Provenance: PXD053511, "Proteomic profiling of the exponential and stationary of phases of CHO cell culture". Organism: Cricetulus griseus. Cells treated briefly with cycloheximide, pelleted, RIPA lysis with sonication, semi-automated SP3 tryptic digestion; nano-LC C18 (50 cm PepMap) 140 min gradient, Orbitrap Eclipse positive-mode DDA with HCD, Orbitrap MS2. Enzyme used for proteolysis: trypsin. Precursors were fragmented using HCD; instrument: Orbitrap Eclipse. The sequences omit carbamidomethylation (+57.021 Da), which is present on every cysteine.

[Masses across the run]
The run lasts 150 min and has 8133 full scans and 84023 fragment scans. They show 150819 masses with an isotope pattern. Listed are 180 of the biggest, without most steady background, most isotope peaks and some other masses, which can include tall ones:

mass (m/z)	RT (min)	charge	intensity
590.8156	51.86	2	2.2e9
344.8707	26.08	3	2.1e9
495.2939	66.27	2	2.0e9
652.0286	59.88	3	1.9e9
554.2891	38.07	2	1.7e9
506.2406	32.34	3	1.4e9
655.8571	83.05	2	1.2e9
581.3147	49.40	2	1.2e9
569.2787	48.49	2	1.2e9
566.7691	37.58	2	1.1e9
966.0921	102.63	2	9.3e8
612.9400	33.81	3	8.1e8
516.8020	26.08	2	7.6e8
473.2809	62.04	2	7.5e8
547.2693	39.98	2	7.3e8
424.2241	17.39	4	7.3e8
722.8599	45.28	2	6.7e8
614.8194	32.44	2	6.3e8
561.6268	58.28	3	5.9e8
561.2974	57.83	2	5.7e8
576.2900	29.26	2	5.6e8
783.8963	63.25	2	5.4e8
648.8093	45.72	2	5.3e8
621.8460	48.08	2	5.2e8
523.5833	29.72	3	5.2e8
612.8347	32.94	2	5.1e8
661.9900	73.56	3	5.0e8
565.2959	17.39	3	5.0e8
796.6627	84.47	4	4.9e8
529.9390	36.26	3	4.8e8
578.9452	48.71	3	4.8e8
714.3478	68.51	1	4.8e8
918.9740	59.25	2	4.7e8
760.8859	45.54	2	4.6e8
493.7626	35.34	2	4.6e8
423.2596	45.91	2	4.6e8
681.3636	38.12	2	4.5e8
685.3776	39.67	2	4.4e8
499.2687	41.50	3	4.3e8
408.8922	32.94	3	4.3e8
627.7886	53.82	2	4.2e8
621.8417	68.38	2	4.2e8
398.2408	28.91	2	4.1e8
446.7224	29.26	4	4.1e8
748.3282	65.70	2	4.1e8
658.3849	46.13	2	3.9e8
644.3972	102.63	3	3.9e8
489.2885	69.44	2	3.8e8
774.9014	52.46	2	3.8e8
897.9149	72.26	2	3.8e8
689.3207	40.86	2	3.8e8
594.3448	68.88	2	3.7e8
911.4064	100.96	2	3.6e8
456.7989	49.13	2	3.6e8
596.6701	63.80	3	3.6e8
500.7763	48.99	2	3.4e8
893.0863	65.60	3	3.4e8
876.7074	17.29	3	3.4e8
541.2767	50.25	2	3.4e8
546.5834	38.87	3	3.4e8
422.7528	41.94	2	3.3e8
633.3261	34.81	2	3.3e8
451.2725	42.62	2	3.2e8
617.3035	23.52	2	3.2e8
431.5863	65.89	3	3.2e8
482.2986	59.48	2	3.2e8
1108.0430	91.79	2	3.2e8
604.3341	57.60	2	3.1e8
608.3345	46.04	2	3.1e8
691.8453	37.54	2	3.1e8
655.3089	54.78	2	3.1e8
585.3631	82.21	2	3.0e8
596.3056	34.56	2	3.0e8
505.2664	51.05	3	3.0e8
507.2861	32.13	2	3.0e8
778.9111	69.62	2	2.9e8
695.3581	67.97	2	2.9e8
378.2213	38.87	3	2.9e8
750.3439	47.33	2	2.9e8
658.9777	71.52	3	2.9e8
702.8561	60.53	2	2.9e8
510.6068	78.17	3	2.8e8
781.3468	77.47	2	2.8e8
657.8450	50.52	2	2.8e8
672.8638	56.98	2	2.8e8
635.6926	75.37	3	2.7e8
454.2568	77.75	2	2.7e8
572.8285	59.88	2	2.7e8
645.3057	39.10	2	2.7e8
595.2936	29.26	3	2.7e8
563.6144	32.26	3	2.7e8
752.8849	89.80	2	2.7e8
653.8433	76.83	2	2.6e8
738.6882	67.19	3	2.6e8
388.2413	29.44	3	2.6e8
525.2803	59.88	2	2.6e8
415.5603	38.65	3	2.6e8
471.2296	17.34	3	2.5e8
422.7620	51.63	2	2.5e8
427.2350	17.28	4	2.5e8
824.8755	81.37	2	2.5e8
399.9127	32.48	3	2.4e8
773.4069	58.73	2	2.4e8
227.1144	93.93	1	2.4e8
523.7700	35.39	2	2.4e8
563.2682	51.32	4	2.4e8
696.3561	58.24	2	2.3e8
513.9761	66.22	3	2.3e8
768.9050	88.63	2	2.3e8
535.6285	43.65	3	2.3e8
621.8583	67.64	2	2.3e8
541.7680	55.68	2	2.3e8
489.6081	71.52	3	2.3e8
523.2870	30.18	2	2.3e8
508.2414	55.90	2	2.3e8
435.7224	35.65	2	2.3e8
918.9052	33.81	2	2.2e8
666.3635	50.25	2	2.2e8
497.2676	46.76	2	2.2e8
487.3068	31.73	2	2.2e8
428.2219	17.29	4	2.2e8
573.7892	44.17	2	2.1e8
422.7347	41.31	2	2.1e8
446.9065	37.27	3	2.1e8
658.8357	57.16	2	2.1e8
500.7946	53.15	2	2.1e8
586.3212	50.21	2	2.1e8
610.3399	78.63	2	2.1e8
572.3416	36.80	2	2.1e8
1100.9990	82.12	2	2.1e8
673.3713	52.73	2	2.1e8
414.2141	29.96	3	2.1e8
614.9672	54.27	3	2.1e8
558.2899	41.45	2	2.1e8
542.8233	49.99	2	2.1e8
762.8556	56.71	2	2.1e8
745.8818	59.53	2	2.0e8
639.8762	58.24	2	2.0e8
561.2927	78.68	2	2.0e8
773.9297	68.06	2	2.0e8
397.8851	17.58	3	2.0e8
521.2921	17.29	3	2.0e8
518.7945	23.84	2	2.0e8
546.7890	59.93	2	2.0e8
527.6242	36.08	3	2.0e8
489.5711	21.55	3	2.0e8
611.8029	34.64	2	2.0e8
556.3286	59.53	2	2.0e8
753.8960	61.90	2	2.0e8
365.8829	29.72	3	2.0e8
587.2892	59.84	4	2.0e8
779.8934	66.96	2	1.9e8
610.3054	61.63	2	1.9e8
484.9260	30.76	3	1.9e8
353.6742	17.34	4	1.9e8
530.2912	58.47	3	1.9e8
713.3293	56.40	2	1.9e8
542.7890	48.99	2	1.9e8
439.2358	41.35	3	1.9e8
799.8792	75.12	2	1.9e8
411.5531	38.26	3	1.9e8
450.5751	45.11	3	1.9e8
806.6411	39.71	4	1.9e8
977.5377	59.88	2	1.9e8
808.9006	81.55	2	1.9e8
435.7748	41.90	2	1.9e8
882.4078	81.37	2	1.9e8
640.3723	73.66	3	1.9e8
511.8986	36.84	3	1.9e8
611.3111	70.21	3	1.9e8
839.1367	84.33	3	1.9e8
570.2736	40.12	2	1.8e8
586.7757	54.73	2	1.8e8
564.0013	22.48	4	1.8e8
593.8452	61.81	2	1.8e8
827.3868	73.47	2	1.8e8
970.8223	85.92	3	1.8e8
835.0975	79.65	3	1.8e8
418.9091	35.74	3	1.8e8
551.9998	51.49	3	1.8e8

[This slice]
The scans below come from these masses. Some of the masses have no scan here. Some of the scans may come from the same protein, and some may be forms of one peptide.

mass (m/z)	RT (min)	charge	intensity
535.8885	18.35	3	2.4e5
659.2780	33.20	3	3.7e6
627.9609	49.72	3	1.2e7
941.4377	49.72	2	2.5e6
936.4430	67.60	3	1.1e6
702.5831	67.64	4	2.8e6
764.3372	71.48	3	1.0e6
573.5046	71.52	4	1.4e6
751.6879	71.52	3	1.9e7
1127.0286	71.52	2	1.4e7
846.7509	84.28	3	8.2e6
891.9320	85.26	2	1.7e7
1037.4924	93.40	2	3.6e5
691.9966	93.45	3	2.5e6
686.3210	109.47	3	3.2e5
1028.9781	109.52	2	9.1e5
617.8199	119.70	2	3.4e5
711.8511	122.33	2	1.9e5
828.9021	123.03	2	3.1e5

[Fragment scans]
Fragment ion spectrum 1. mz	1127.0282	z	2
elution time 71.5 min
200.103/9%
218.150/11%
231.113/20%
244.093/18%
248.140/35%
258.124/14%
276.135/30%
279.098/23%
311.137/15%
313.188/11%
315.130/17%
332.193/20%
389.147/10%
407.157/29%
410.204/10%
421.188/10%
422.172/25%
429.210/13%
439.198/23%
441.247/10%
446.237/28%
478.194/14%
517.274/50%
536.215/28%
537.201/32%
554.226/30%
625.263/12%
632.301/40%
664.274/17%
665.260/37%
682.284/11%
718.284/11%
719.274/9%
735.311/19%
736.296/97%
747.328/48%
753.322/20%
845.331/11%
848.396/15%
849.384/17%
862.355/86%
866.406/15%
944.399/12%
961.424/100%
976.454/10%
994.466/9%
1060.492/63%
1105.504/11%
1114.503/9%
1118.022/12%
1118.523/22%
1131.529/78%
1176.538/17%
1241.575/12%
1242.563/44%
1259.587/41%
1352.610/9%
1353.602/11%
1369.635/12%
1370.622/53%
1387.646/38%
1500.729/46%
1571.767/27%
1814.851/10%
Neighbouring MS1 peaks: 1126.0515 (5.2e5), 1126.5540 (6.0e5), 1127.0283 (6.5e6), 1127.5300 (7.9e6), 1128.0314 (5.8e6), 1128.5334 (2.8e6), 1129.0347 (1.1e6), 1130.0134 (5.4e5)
Peptide call: QFYDQALQQAVVDDDANNAK 0.99
What each peak is: 218.15 (y2), 332.19 (y3), 446.24 (y4), 517.27 (y5), 632.30 (y6), 747.33 (y7), 862.36 (y8), 961.42 (y9), 1060.49 (y10), 1131.53 (y11), 1259.59 (y12), 1387.65 (y13), 1500.73 (y14), 1571.77 (y15), 1814.85 (y17), 276.14 (b2), 439.20 (b3), 554.23 (b4), 682.28 (b5), 753.32 (b6), 866.41 (b7), 994.47 (b8), 429.21 (y4-NH3), 845.33 (y8-NH3), 944.40 (y9-NH3), 1114.50 (y11-NH3), 1241.58 (y12-H2O), 1242.56 (y12-NH3), 1369.64 (y13-H2O), 1370.62 (y13-NH3), 258.12 (b2-H2O), 421.19 (b3-H2O), 422.17 (b3-NH3), 536.22 (b4-H2O), 537.20 (b4-NH3), 664.27 (b5-H2O), 665.26 (b5-NH3), 735.31 (b6-H2O), 736.30 (b6-NH3), 848.40 (b7-H2O), 849.38 (b7-NH3), 976.45 (b8-H2O), 1105.50 (b9-NH3), 1176.54 (b10-NH3), 248.14 (a2), 1118.02 (parent-H2O^2+), 1118.52 (parent-NH3^2+), 200.10 (int. QA), 244.09 (int. DQ), 279.10 (int. YD), 313.19 (int. QAL), 315.13 (int. DQA), 407.16 (int. YDQ), 441.25 (int. QALQ), 478.19 (int. YDQA)

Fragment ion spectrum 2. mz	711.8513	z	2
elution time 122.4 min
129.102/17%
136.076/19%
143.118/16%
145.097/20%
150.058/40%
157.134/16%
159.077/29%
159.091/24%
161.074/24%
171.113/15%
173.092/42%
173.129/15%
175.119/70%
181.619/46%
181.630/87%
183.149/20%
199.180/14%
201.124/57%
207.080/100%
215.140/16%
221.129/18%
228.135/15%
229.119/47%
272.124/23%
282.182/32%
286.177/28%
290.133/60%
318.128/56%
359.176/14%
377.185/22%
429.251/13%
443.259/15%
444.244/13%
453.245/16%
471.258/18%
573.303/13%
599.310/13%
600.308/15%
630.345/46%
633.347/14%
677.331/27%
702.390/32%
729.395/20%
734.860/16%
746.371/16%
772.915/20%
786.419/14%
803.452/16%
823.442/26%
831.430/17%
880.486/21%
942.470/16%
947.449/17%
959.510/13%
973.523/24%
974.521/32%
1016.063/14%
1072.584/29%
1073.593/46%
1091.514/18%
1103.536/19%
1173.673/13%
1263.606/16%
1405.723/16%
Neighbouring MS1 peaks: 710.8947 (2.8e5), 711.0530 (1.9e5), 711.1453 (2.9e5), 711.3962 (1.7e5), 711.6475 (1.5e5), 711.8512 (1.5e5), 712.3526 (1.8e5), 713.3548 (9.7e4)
Peptide call: MWPLAFGSGVGLGM 0.99
What each peak is: 150.06 (y1), 207.08 (y2), 377.19 (y4), 677.33 (y8), 318.13 (b2), 746.37 (b6), 947.45 (b9), 1103.54 (b11), 359.18 (y4-H2O), 290.13 (a2), 228.14 (int. GLG), 282.18 (int. PLA), 429.25 (int. PLAF), 573.30 (int. PLAFGS), 159.09 (W immonium)

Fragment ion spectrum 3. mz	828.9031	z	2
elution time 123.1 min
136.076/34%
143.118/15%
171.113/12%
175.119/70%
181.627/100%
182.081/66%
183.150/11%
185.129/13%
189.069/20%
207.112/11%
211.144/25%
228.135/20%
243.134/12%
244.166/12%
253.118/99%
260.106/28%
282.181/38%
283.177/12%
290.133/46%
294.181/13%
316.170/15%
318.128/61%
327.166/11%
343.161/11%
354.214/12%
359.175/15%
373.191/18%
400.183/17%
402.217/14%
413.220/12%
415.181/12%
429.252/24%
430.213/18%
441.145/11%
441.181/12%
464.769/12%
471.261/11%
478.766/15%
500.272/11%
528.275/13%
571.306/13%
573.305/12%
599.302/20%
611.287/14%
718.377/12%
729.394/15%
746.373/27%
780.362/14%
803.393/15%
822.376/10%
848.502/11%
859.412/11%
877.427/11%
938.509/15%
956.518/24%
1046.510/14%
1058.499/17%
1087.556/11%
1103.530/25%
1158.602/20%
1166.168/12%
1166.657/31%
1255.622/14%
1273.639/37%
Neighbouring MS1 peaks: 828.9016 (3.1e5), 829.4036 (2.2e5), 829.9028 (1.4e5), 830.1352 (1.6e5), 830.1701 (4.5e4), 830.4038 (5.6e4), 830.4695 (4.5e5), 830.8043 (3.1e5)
Compared with scan 2, this peptide measures about 234.10 Da heavier. Shared peaks include scan 2's b2, b6 and b11. Shifted by that mass: that scan's y2 to 441.18 (y4 here), y4 to 611.29 (y6 here).
Peptide call: MWPLAFGSGVGLGMAY 0.99
What each peak is: 182.08 (y1), 253.12 (y2), 441.18 (y4), 611.29 (y6), 1058.50 (y11), 318.13 (b2), 415.18 (b3), 599.30 (b5), 746.37 (b6), 803.39 (b7), 1046.51 (b10), 1103.53 (b11), 1273.64 (b13), 1255.62 (b13-H2O), 290.13 (a2), 571.31 (a5), 718.38 (a6), 228.14 (int. GLG), 260.11 (int. GMA), 282.18 (int. PLA), 359.18 (int. GLGM), 373.19 (int. LGMA), 429.25 (int. PLAF), 573.31 (int. PLAFGS), 136.08 (Y immonium)

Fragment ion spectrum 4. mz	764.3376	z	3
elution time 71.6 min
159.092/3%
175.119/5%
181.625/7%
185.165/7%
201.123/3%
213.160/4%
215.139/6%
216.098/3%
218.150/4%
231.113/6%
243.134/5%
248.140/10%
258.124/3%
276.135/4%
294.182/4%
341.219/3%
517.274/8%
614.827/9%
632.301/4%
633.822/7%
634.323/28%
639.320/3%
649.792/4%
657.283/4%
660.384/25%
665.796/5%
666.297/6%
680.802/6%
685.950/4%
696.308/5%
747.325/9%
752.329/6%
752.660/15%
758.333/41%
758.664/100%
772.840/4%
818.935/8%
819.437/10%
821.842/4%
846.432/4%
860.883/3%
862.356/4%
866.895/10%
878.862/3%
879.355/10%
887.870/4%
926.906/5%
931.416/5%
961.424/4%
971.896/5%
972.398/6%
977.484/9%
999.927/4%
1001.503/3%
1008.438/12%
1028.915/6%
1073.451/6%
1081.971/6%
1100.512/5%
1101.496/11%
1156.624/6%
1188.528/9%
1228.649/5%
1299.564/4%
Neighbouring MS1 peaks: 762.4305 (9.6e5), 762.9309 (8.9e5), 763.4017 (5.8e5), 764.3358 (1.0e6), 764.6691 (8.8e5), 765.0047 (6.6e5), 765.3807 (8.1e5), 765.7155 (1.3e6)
Peptide call: QFYDQALQQAVVDDDANNAK plus a calcium ion in place of two protons (+37.947 Da), site not determined 0.40
What each peak is: 218.15 (y2), 517.27 (y5), 632.30 (y6), 747.33 (y7), 862.36 (y8), 961.42 (y9), 926.91 (y17^2+), 1008.44 (y18^2+), 1081.97 (y19^2+), 276.14 (b2), 201.12 (y2-NH3), 999.93 (y18-NH3^2+), 1073.45 (y19-NH3^2+), 258.12 (b2-H2O), 248.14 (a2), 758.33 (parent-H2O^3+), 758.66 (parent-NH3^3+)

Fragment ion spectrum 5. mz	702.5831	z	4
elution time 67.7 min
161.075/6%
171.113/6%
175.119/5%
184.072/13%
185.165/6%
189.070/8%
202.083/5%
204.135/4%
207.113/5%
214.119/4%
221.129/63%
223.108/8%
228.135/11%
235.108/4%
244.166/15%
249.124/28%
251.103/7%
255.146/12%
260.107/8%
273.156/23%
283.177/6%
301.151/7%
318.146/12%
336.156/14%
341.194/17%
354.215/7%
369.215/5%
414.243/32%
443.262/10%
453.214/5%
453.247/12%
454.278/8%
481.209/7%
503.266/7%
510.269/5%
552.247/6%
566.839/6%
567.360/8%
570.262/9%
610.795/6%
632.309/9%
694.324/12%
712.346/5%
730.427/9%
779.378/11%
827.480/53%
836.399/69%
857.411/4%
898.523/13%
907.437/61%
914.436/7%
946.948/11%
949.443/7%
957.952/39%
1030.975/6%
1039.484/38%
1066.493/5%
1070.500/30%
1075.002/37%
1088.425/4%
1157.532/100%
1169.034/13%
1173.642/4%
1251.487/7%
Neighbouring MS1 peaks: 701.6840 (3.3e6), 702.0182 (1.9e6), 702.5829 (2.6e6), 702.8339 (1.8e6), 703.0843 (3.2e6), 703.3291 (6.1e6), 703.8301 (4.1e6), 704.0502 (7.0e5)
Peptide call: GSGVGLGMAYSNCQHDFQAPYLLHGK 0.99
What each peak is: 204.14 (y2), 341.19 (y3), 454.28 (y4), 567.36 (y5), 730.43 (y6), 827.48 (y7), 414.24 (y7^2+), 898.52 (y8), 1173.64 (y10), 857.41 (y14^2+), 914.44 (y15^2+), 957.95 (y16^2+), 1039.48 (y17^2+), 1075.00 (y18^2+), 1169.03 (y20^2+), 836.40 (y22^3+), 202.08 (b3), 301.15 (b4), 949.44 (y16-NH3^2+), 1030.98 (y17-NH3^2+), 1066.49 (y18-NH3^2+), 184.07 (b3-H2O), 453.25 (b6-H2O), 510.27 (b7-H2O), 712.35 (b9-H2O), 273.16 (a4), 161.08 (int. GM-CO), 171.11 (int. GL), 189.07 (int. GM), 207.11 (int. AY-CO), 214.12 (int. GVG), 223.11 (int. YS-CO), 228.14 (int. GLG), 235.11 (int. AY), 251.10 (int. YS), 260.11 (int. GMA)

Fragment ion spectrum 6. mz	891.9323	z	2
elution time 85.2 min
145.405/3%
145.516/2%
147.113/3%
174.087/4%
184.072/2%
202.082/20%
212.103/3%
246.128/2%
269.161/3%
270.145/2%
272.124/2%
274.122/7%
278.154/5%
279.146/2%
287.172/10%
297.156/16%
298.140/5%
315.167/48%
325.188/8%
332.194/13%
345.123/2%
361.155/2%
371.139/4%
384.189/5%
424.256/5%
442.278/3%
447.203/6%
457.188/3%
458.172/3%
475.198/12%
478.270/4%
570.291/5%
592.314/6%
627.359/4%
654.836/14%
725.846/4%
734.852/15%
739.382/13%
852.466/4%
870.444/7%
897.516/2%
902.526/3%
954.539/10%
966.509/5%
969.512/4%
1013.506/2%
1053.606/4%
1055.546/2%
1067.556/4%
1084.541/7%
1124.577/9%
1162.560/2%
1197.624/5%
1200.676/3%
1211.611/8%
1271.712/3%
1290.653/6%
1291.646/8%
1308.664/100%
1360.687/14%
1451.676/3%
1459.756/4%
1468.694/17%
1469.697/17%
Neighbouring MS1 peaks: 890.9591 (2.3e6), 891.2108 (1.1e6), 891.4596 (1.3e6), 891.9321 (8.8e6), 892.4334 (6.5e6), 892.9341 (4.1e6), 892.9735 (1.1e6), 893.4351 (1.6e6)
Peptide call: NSLCPSGTNIFNSLMK 0.99
What each peak is: 147.11 (y1), 278.15 (y2), 478.27 (y4), 592.31 (y5), 739.38 (y6), 852.47 (y7), 966.51 (y8), 1067.56 (y9), 1124.58 (y10), 1211.61 (y11), 1308.66 (y12), 654.84 (y12^2+), 1468.69 (y13), 734.85 (y13^2+), 202.08 (b2), 315.17 (b3), 475.20 (b4), 1290.65 (y12-H2O), 1291.65 (y12-NH3), 1451.68 (y13-NH3), 725.85 (y13-H2O^2+), 184.07 (b2-H2O), 297.16 (b3-H2O), 298.14 (b3-NH3), 457.19 (b4-H2O), 458.17 (b4-NH3), 174.09 (a2), 287.17 (a3), 447.20 (a4), 246.13 (int. LC-CO), 274.12 (int. LC), 345.12 (int. CPS), 361.16 (int. SLC), 570.29 (int. PSGTNI), 1469.70 (y13 13C)
Apparently also in the isolation window: NPLVYLDVGADGQPLGR [z=2] - 212.10 (b2), 325.19 (b3), 424.26 (b4), 442.28 (y4), 627.36 (y6), 870.44 (y9), 969.51 (y10), 1084.54 (y11), 1197.62 (y12), 1360.69 (y13), 1459.76 (y14)

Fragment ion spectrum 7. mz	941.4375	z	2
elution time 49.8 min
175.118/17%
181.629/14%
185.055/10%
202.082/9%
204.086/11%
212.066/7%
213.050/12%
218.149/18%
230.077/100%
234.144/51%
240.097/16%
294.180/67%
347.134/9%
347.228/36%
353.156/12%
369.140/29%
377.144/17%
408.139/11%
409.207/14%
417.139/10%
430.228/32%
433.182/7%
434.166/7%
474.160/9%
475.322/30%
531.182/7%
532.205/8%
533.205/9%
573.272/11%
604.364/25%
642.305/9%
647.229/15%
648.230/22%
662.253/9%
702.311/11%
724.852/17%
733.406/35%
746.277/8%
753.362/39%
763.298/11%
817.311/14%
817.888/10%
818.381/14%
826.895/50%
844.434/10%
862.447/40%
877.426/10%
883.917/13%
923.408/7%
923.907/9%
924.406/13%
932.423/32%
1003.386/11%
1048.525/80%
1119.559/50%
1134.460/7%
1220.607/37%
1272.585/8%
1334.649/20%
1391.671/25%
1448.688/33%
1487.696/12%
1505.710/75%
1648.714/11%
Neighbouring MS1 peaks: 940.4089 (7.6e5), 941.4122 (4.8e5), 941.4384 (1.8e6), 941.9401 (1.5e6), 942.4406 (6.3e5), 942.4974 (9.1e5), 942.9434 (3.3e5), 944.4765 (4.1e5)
Peptide call: DNFGGGNTAWEEEKLSK 0.99
What each peak is: 234.14 (y2), 347.23 (y3), 475.32 (y4), 604.36 (y5), 733.41 (y6), 862.45 (y7), 1048.53 (y8), 1119.56 (y9), 1220.61 (y10), 1334.65 (y11), 1391.67 (y12), 1448.69 (y13), 724.85 (y13^2+), 1505.71 (y14), 753.36 (y14^2+), 826.90 (y15^2+), 883.92 (y16^2+), 230.08 (b2), 377.14 (b3), 434.17 (b4), 662.25 (b7), 763.30 (b8), 1648.71 (b15), 844.43 (y7-H2O), 1487.70 (y14-H2O), 817.89 (y15-H2O^2+), 818.38 (y15-NH3^2+), 212.07 (b2-H2O), 213.05 (b2-NH3), 417.14 (b4-NH3), 474.16 (b5-NH3), 531.18 (b6-NH3), 746.28 (b8-NH3), 817.31 (b9-NH3), 1003.39 (b10-NH3), 202.08 (a2), 932.42 (parent-H2O^2+)

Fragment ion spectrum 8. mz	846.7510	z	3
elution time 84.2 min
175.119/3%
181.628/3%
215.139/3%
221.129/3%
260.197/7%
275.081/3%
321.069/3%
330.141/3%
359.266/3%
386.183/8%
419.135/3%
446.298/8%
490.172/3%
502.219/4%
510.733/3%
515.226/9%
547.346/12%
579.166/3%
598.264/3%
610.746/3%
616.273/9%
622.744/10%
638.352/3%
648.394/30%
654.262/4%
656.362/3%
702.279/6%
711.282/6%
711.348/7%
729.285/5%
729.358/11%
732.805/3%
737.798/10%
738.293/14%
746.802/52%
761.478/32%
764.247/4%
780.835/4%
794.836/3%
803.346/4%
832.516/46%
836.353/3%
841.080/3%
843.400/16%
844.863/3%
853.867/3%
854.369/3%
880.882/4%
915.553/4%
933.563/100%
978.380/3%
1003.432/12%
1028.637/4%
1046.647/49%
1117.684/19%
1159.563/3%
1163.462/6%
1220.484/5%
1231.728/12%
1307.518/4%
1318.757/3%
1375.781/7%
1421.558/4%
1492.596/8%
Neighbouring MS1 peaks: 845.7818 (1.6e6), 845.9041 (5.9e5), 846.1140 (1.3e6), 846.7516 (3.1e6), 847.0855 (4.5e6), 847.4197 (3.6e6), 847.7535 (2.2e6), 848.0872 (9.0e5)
Peptide call: TFHETLNCCGSNALTALTTSVLK 0.99
What each peak is: 260.20 (y2), 359.27 (y3), 446.30 (y4), 547.35 (y5), 648.39 (y6), 761.48 (y7), 832.52 (y8), 933.56 (y9), 1046.65 (y10), 1117.68 (y11), 1231.73 (y12), 1318.76 (y13), 1375.78 (y14), 386.18 (b3), 515.23 (b4), 616.27 (b5), 729.36 (b6), 843.40 (b7), 1003.43 (b8), 502.22 (b8^2+), 1163.46 (b9), 1220.48 (b10), 610.75 (b10^2+), 1307.52 (b11), 654.26 (b11^2+), 1421.56 (b12), 711.28 (b12^2+), 1492.60 (b13), 746.80 (b13^2+), 803.35 (b14^2+), 853.87 (b15^2+), 215.14 (y4-NH3^2+), 915.55 (y9-H2O), 1028.64 (y10-H2O), 598.26 (b5-H2O), 711.35 (b6-H2O), 702.28 (b12-H2O^2+), 737.80 (b13-H2O^2+), 738.29 (b13-NH3^2+), 794.84 (b14-NH3^2+), 844.86 (b15-H2O^2+), 221.13 (a2), 841.08 (parent-NH3^3+), 275.08 (int. NC), 321.07 (int. CC), 330.14 (int. GSNA), 419.14 (int. CGSN), 854.37 (b15^2+ 13C)

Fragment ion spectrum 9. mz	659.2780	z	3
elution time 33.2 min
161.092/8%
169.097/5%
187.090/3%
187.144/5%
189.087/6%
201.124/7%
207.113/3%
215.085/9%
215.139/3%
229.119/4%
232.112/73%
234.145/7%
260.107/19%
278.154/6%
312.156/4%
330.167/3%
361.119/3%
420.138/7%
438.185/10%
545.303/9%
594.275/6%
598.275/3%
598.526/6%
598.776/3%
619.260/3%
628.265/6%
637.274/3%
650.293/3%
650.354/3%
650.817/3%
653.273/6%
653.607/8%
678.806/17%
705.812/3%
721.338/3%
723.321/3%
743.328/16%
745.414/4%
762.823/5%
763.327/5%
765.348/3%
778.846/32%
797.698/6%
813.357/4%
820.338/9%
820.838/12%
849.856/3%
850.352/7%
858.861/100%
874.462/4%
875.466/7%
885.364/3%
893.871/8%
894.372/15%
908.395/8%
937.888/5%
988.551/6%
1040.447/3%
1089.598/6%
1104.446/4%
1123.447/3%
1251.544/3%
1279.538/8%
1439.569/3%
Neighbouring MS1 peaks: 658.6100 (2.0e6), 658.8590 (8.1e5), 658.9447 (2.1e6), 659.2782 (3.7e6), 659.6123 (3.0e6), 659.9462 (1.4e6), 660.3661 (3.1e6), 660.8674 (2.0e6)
Peptide call: CVCAEGYRQEEGVCMK 0.99
What each peak is: 278.15 (y2), 438.19 (y3), 594.28 (y5), 723.32 (y6), 650.29 (y10^2+), 678.81 (y11^2+), 743.33 (y12^2+), 778.85 (y13^2+), 858.86 (y14^2+), 908.40 (y15^2+), 260.11 (b2), 420.14 (b3), 1439.57 (b12), 849.86 (y14-H2O^2+), 850.35 (y14-NH3^2+), 232.11 (a2), 653.27 (parent-H2O^3+), 653.61 (parent-NH3^3+), 361.12 (int. CAE)

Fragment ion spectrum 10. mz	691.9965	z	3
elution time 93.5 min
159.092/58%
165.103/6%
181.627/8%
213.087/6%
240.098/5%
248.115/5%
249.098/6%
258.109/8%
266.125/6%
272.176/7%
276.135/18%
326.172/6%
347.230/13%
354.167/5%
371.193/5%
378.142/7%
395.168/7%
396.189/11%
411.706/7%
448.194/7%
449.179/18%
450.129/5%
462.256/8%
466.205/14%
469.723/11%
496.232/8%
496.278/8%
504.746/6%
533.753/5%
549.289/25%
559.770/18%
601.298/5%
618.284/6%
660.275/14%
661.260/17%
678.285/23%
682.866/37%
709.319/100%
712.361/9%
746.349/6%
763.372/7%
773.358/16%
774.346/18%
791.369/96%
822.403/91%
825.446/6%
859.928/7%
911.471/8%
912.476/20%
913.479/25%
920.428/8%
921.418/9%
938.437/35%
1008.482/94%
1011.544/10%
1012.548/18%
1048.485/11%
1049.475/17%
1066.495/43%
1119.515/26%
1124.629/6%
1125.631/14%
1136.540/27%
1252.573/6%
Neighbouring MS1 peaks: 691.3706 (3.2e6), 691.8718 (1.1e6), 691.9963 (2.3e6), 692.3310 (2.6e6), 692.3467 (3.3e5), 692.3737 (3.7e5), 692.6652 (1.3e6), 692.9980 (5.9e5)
Peptide call: QHEAPDLFQWLCSDSLK 0.99
What each peak is: 347.23 (y3), 462.26 (y4), 549.29 (y5), 709.32 (y6), 822.40 (y7), 411.71 (y7^2+), 1008.48 (y8), 504.75 (y8^2+), 1136.54 (y9), 266.13 (b2), 395.17 (b3), 466.21 (b4), 678.29 (b6), 791.37 (b7), 396.19 (b7^2+), 938.44 (b8), 469.72 (b8^2+), 1066.50 (b9), 533.75 (b9^2+), 1252.57 (b10), 496.23 (y8-NH3^2+), 1119.52 (y9-NH3), 559.77 (y9-H2O^2+), 248.12 (b2-H2O), 249.10 (b2-NH3), 378.14 (b3-NH3), 448.19 (b4-H2O), 449.18 (b4-NH3), 660.28 (b6-H2O), 661.26 (b6-NH3), 773.36 (b7-H2O), 774.35 (b7-NH3), 920.43 (b8-H2O), 921.42 (b8-NH3), 1048.49 (b9-H2O), 1049.48 (b9-NH3), 618.28 (b10-NH3^2+), 763.37 (a7), 213.09 (int. PD), 276.14 (int. FQ), 326.17 (int. PDL), 450.13 (int. CSDS), 601.30 (int. PDLFQ), 159.09 (W immonium)

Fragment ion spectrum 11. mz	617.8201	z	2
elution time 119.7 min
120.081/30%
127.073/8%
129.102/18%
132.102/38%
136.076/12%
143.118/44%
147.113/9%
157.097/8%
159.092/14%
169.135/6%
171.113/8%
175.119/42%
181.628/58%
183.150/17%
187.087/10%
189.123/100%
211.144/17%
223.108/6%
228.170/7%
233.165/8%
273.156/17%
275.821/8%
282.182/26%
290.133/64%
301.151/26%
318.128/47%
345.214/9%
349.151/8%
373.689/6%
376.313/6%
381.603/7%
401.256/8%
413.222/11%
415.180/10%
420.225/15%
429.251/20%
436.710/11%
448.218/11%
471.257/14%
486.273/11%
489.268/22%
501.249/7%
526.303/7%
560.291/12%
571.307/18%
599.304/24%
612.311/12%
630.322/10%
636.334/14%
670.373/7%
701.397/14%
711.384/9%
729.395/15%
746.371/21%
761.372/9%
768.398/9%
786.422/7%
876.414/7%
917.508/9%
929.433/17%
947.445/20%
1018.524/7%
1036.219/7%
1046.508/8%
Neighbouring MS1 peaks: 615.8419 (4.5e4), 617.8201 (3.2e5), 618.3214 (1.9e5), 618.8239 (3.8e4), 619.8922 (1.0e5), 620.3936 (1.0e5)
Compared with scan 2, the neutral mass is about 188.06 Da lighter. Recurring here: that scan's b2, b6 and b9. Shifted by that mass: that scan's y4 to 189.12 (y2 here), y8 to 489.27 (y6 here).
Peptide call: MWPLAFGSGVGL 0.99
What each peak is: 132.10 (y1), 189.12 (y2), 345.21 (y4), 489.27 (y6), 636.33 (y7), 917.51 (y10), 318.13 (b2), 415.18 (b3), 599.30 (b5), 746.37 (b6), 947.45 (b9), 1046.51 (b10), 171.11 (y2-H2O), 471.26 (y6-H2O), 929.43 (b9-H2O), 290.13 (a2), 571.31 (a5), 1018.52 (a10), 129.10 (int. GV-CO), 157.10 (int. GV), 183.15 (int. PL-CO), 211.14 (int. PL), 282.18 (int. PLA), 301.15 (int. GSGV), 349.15 (int. FGSG), 429.25 (int. PLAF), 486.27 (int. PLAFG), 120.08 (F immonium), 159.09 (W immonium)

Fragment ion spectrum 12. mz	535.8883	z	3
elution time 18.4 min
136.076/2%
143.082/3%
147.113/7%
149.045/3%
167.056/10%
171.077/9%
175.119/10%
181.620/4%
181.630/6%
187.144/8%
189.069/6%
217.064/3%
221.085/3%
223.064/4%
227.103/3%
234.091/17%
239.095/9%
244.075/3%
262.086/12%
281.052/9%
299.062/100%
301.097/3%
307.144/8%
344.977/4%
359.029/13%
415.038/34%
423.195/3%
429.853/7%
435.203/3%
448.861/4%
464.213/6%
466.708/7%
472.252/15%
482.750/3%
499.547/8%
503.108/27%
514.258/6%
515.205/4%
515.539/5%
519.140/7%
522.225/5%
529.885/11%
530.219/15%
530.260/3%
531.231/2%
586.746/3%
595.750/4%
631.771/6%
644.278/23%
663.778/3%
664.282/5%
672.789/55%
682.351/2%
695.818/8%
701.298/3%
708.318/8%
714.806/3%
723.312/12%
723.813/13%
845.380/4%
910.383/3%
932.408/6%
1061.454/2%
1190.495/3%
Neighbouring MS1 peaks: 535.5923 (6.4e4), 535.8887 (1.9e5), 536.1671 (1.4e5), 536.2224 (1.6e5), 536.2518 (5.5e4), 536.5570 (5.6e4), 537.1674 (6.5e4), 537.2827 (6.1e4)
Peptide call: CTGPEESHCLQCK 0.99
What each peak is: 147.11 (y1), 307.14 (y2), 435.20 (y3), 708.32 (y5), 845.38 (y6), 423.20 (y6^2+), 932.41 (y7), 466.71 (y7^2+), 1061.45 (y8), 531.23 (y8^2+), 1190.50 (y9), 595.75 (y9^2+), 644.28 (y10^2+), 429.85 (y10^3+), 672.79 (y11^2+), 448.86 (y11^3+), 723.31 (y12^2+), 262.09 (b2), 522.23 (y8-H2O^2+), 586.75 (y9-H2O^2+), 663.78 (y11-H2O^2+), 664.28 (y11-NH3^2+), 714.81 (y12-NH3^2+), 244.08 (b2-H2O), 301.10 (b3-H2O), 234.09 (a2), 529.89 (parent-H2O^3+), 530.22 (parent-H2O^3+ 13C), 723.81 (y12^2+ 13C)

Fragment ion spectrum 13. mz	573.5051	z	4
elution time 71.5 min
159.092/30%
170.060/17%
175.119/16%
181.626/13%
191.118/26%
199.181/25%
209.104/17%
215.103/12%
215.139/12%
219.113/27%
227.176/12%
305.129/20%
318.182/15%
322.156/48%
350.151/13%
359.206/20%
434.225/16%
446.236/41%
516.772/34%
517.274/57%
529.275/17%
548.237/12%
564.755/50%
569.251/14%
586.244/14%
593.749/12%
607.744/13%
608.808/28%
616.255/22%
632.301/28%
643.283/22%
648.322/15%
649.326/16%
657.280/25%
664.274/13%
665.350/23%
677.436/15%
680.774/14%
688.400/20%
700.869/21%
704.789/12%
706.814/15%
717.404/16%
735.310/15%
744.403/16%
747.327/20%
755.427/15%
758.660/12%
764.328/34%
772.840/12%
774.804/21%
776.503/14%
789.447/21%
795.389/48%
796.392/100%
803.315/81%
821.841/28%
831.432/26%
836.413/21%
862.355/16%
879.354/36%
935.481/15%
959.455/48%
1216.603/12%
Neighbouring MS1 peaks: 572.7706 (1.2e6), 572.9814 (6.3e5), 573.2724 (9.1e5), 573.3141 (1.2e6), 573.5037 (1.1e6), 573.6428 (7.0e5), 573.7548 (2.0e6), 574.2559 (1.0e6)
Peptide call: QFYDQALQQAVVDDDANNAK, carrying a calcium ion in place of two protons (+37.947 Da) at an undetermined site 0.40
What each peak is: 446.24 (y4), 517.27 (y5), 632.30 (y6), 747.33 (y7), 704.79 (y13-NH3^2+), 664.27 (b5-H2O), 735.31 (b6-H2O), 569.25 (parent-NH3^4+)

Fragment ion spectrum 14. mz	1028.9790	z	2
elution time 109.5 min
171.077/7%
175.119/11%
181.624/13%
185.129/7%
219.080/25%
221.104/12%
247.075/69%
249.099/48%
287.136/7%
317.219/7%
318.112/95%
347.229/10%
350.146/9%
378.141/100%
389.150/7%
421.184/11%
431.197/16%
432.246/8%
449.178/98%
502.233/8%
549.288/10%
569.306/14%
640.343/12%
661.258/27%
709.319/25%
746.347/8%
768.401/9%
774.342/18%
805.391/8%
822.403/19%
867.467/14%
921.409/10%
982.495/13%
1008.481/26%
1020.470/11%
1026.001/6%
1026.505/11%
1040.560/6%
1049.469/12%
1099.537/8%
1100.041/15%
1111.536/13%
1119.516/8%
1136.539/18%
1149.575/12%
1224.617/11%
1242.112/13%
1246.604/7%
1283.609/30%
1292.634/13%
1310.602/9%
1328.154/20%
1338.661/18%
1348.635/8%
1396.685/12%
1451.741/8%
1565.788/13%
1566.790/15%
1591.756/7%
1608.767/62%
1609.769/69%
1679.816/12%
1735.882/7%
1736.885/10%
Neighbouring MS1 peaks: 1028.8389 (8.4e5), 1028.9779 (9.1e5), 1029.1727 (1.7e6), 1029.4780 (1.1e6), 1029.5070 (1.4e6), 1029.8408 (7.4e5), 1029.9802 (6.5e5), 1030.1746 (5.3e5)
Compared with scan 10, this peptide measures about 17.02 Da lighter. Shared peaks include scan 10's y3, y5, y6, y7, y8 and y9. Shifted by that mass: scan 10's b2 to 249.10, b3 to 378.14, b4 to 449.18, b6 to 661.26, b7 to 774.34.
Peptide call: [Gln->pyro-Glu]-QHEAPDLFQWLCSDSLK 0.99
What each peak is: 347.23 (y3), 549.29 (y5), 709.32 (y6), 822.40 (y7), 1008.48 (y8), 1136.54 (y9), 1283.61 (y10), 1396.69 (y11), 1608.77 (y13), 1679.82 (y14), 249.10 (b2), 378.14 (b3), 449.18 (b4), 661.26 (b6), 774.34 (b7), 921.41 (b8), 1049.47 (b9), 1348.64 (b11), 1119.52 (y9-NH3), 1591.76 (y13-NH3), 221.10 (a2), 350.15 (a3), 421.18 (a4), 746.35 (a7), 1020.47 (parent-NH3^2+), 1609.77 (y13 13C)

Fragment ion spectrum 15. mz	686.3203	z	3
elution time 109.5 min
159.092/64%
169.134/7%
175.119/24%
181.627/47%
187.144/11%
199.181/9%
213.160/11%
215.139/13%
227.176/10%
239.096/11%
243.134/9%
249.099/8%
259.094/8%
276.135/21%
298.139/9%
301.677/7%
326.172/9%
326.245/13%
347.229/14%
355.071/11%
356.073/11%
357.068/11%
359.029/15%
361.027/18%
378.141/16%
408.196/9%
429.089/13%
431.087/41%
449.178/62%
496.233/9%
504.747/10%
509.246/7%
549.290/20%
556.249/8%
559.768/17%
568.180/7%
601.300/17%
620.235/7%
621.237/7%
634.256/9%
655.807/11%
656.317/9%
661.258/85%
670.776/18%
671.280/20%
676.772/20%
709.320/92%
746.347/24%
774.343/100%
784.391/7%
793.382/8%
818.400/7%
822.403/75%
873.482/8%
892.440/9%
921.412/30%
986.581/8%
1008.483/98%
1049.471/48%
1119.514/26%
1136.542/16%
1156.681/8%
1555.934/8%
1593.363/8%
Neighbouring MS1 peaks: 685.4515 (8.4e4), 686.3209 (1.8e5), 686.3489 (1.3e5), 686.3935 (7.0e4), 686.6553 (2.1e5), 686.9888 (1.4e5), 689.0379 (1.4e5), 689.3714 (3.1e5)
The same neutral mass as scan 14, in a different charge state and at about the same time. Recurring here: that scan's b8, b9, y3, y5, y6, y7, y8 and y9.
Peptide call: [Gln->pyro-Glu]-QHEAPDLFQWLCSDSLK 0.99
What each peak is: 347.23 (y3), 549.29 (y5), 709.32 (y6), 822.40 (y7), 1008.48 (y8), 504.75 (y8^2+), 1136.54 (y9), 249.10 (b2), 378.14 (b3), 449.18 (b4), 661.26 (b6), 774.34 (b7), 921.41 (b8), 1049.47 (b9), 496.23 (y8-NH3^2+), 1119.51 (y9-NH3), 559.77 (y9-H2O^2+), 746.35 (a7), 276.14 (int. FQ), 298.14 (int. EAP), 326.17 (int. PDL), 601.30 (int. PDLFQ), 159.09 (W immonium)

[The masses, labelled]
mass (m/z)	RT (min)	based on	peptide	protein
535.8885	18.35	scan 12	CTGPEESHCLQCK	Creld1
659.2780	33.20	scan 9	CVCAEGYRQEEGVCMK	Creld1
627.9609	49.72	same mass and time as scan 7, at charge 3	DNFGGGNTAWEEEKLSK	Creld1
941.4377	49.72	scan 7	DNFGGGNTAWEEEKLSK	Creld1
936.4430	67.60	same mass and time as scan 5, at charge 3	GSGVGLGMAYSNCQHDFQAPYLLHGK	MICOS complex subunit MIC10 (A0A061IEJ4)
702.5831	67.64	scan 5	GSGVGLGMAYSNCQHDFQAPYLLHGK	MICOS complex subunit MIC10 (A0A061IEJ4)
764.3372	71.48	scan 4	QFYDQALQQAVVDDDANNAK and a calcium ion in place of two protons (+37.947 Da), position not fixed by the fragments (only a guess)	Cd81, if the peptide is right
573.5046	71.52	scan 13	QFYDQALQQAVVDDDANNAK with a calcium ion in place of two protons (+37.947 Da); the site is not settled (only a guess)	Cd81, if the peptide is right
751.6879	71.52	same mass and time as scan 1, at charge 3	QFYDQALQQAVVDDDANNAK	Cd81
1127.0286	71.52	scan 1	QFYDQALQQAVVDDDANNAK	Cd81
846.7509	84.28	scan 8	TFHETLNCCGSNALTALTTSVLK	Cd81
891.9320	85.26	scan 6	NSLCPSGTNIFNSLMK	Cd81
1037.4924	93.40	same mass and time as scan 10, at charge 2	QHEAPDLFQWLCSDSLK	Creld1
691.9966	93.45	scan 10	QHEAPDLFQWLCSDSLK	Creld1
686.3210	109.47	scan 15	[Gln->pyro-Glu]-QHEAPDLFQWLCSDSLK	Creld1
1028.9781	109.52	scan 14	[Gln->pyro-Glu]-QHEAPDLFQWLCSDSLK	Creld1
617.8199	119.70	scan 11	MWPLAFGSGVGL	MICOS complex subunit MIC10 (A0A061IEJ4)
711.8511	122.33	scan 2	MWPLAFGSGVGLGM	MICOS complex subunit MIC10 (A0A061IEJ4)
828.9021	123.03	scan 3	MWPLAFGSGVGLGMAY	MICOS complex subunit MIC10 (A0A061IEJ4)

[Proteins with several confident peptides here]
- Scans 1, 6 and 8: 3 peptides of Tetraspanin (Cd81, G3HXZ3). These scans cover residues 125-144 and 149-187 of its 236 residues. Scans 4 and 13 may belong here too.
- Scans 2, 3, 5 and 11: 4 peptides of MICOS complex subunit MIC10 (H671_2g6287, A0A061IEJ4). These scans cover residues 40-71 of its 98 residues.
- Scans 7, 9, 10, 12, 14 and 15: 4 peptides of protein disulfide-isomerase (Creld1, G3GX32). These scans cover residues 66-82, 124-140, 221-233 and 330-345 of its 420 residues.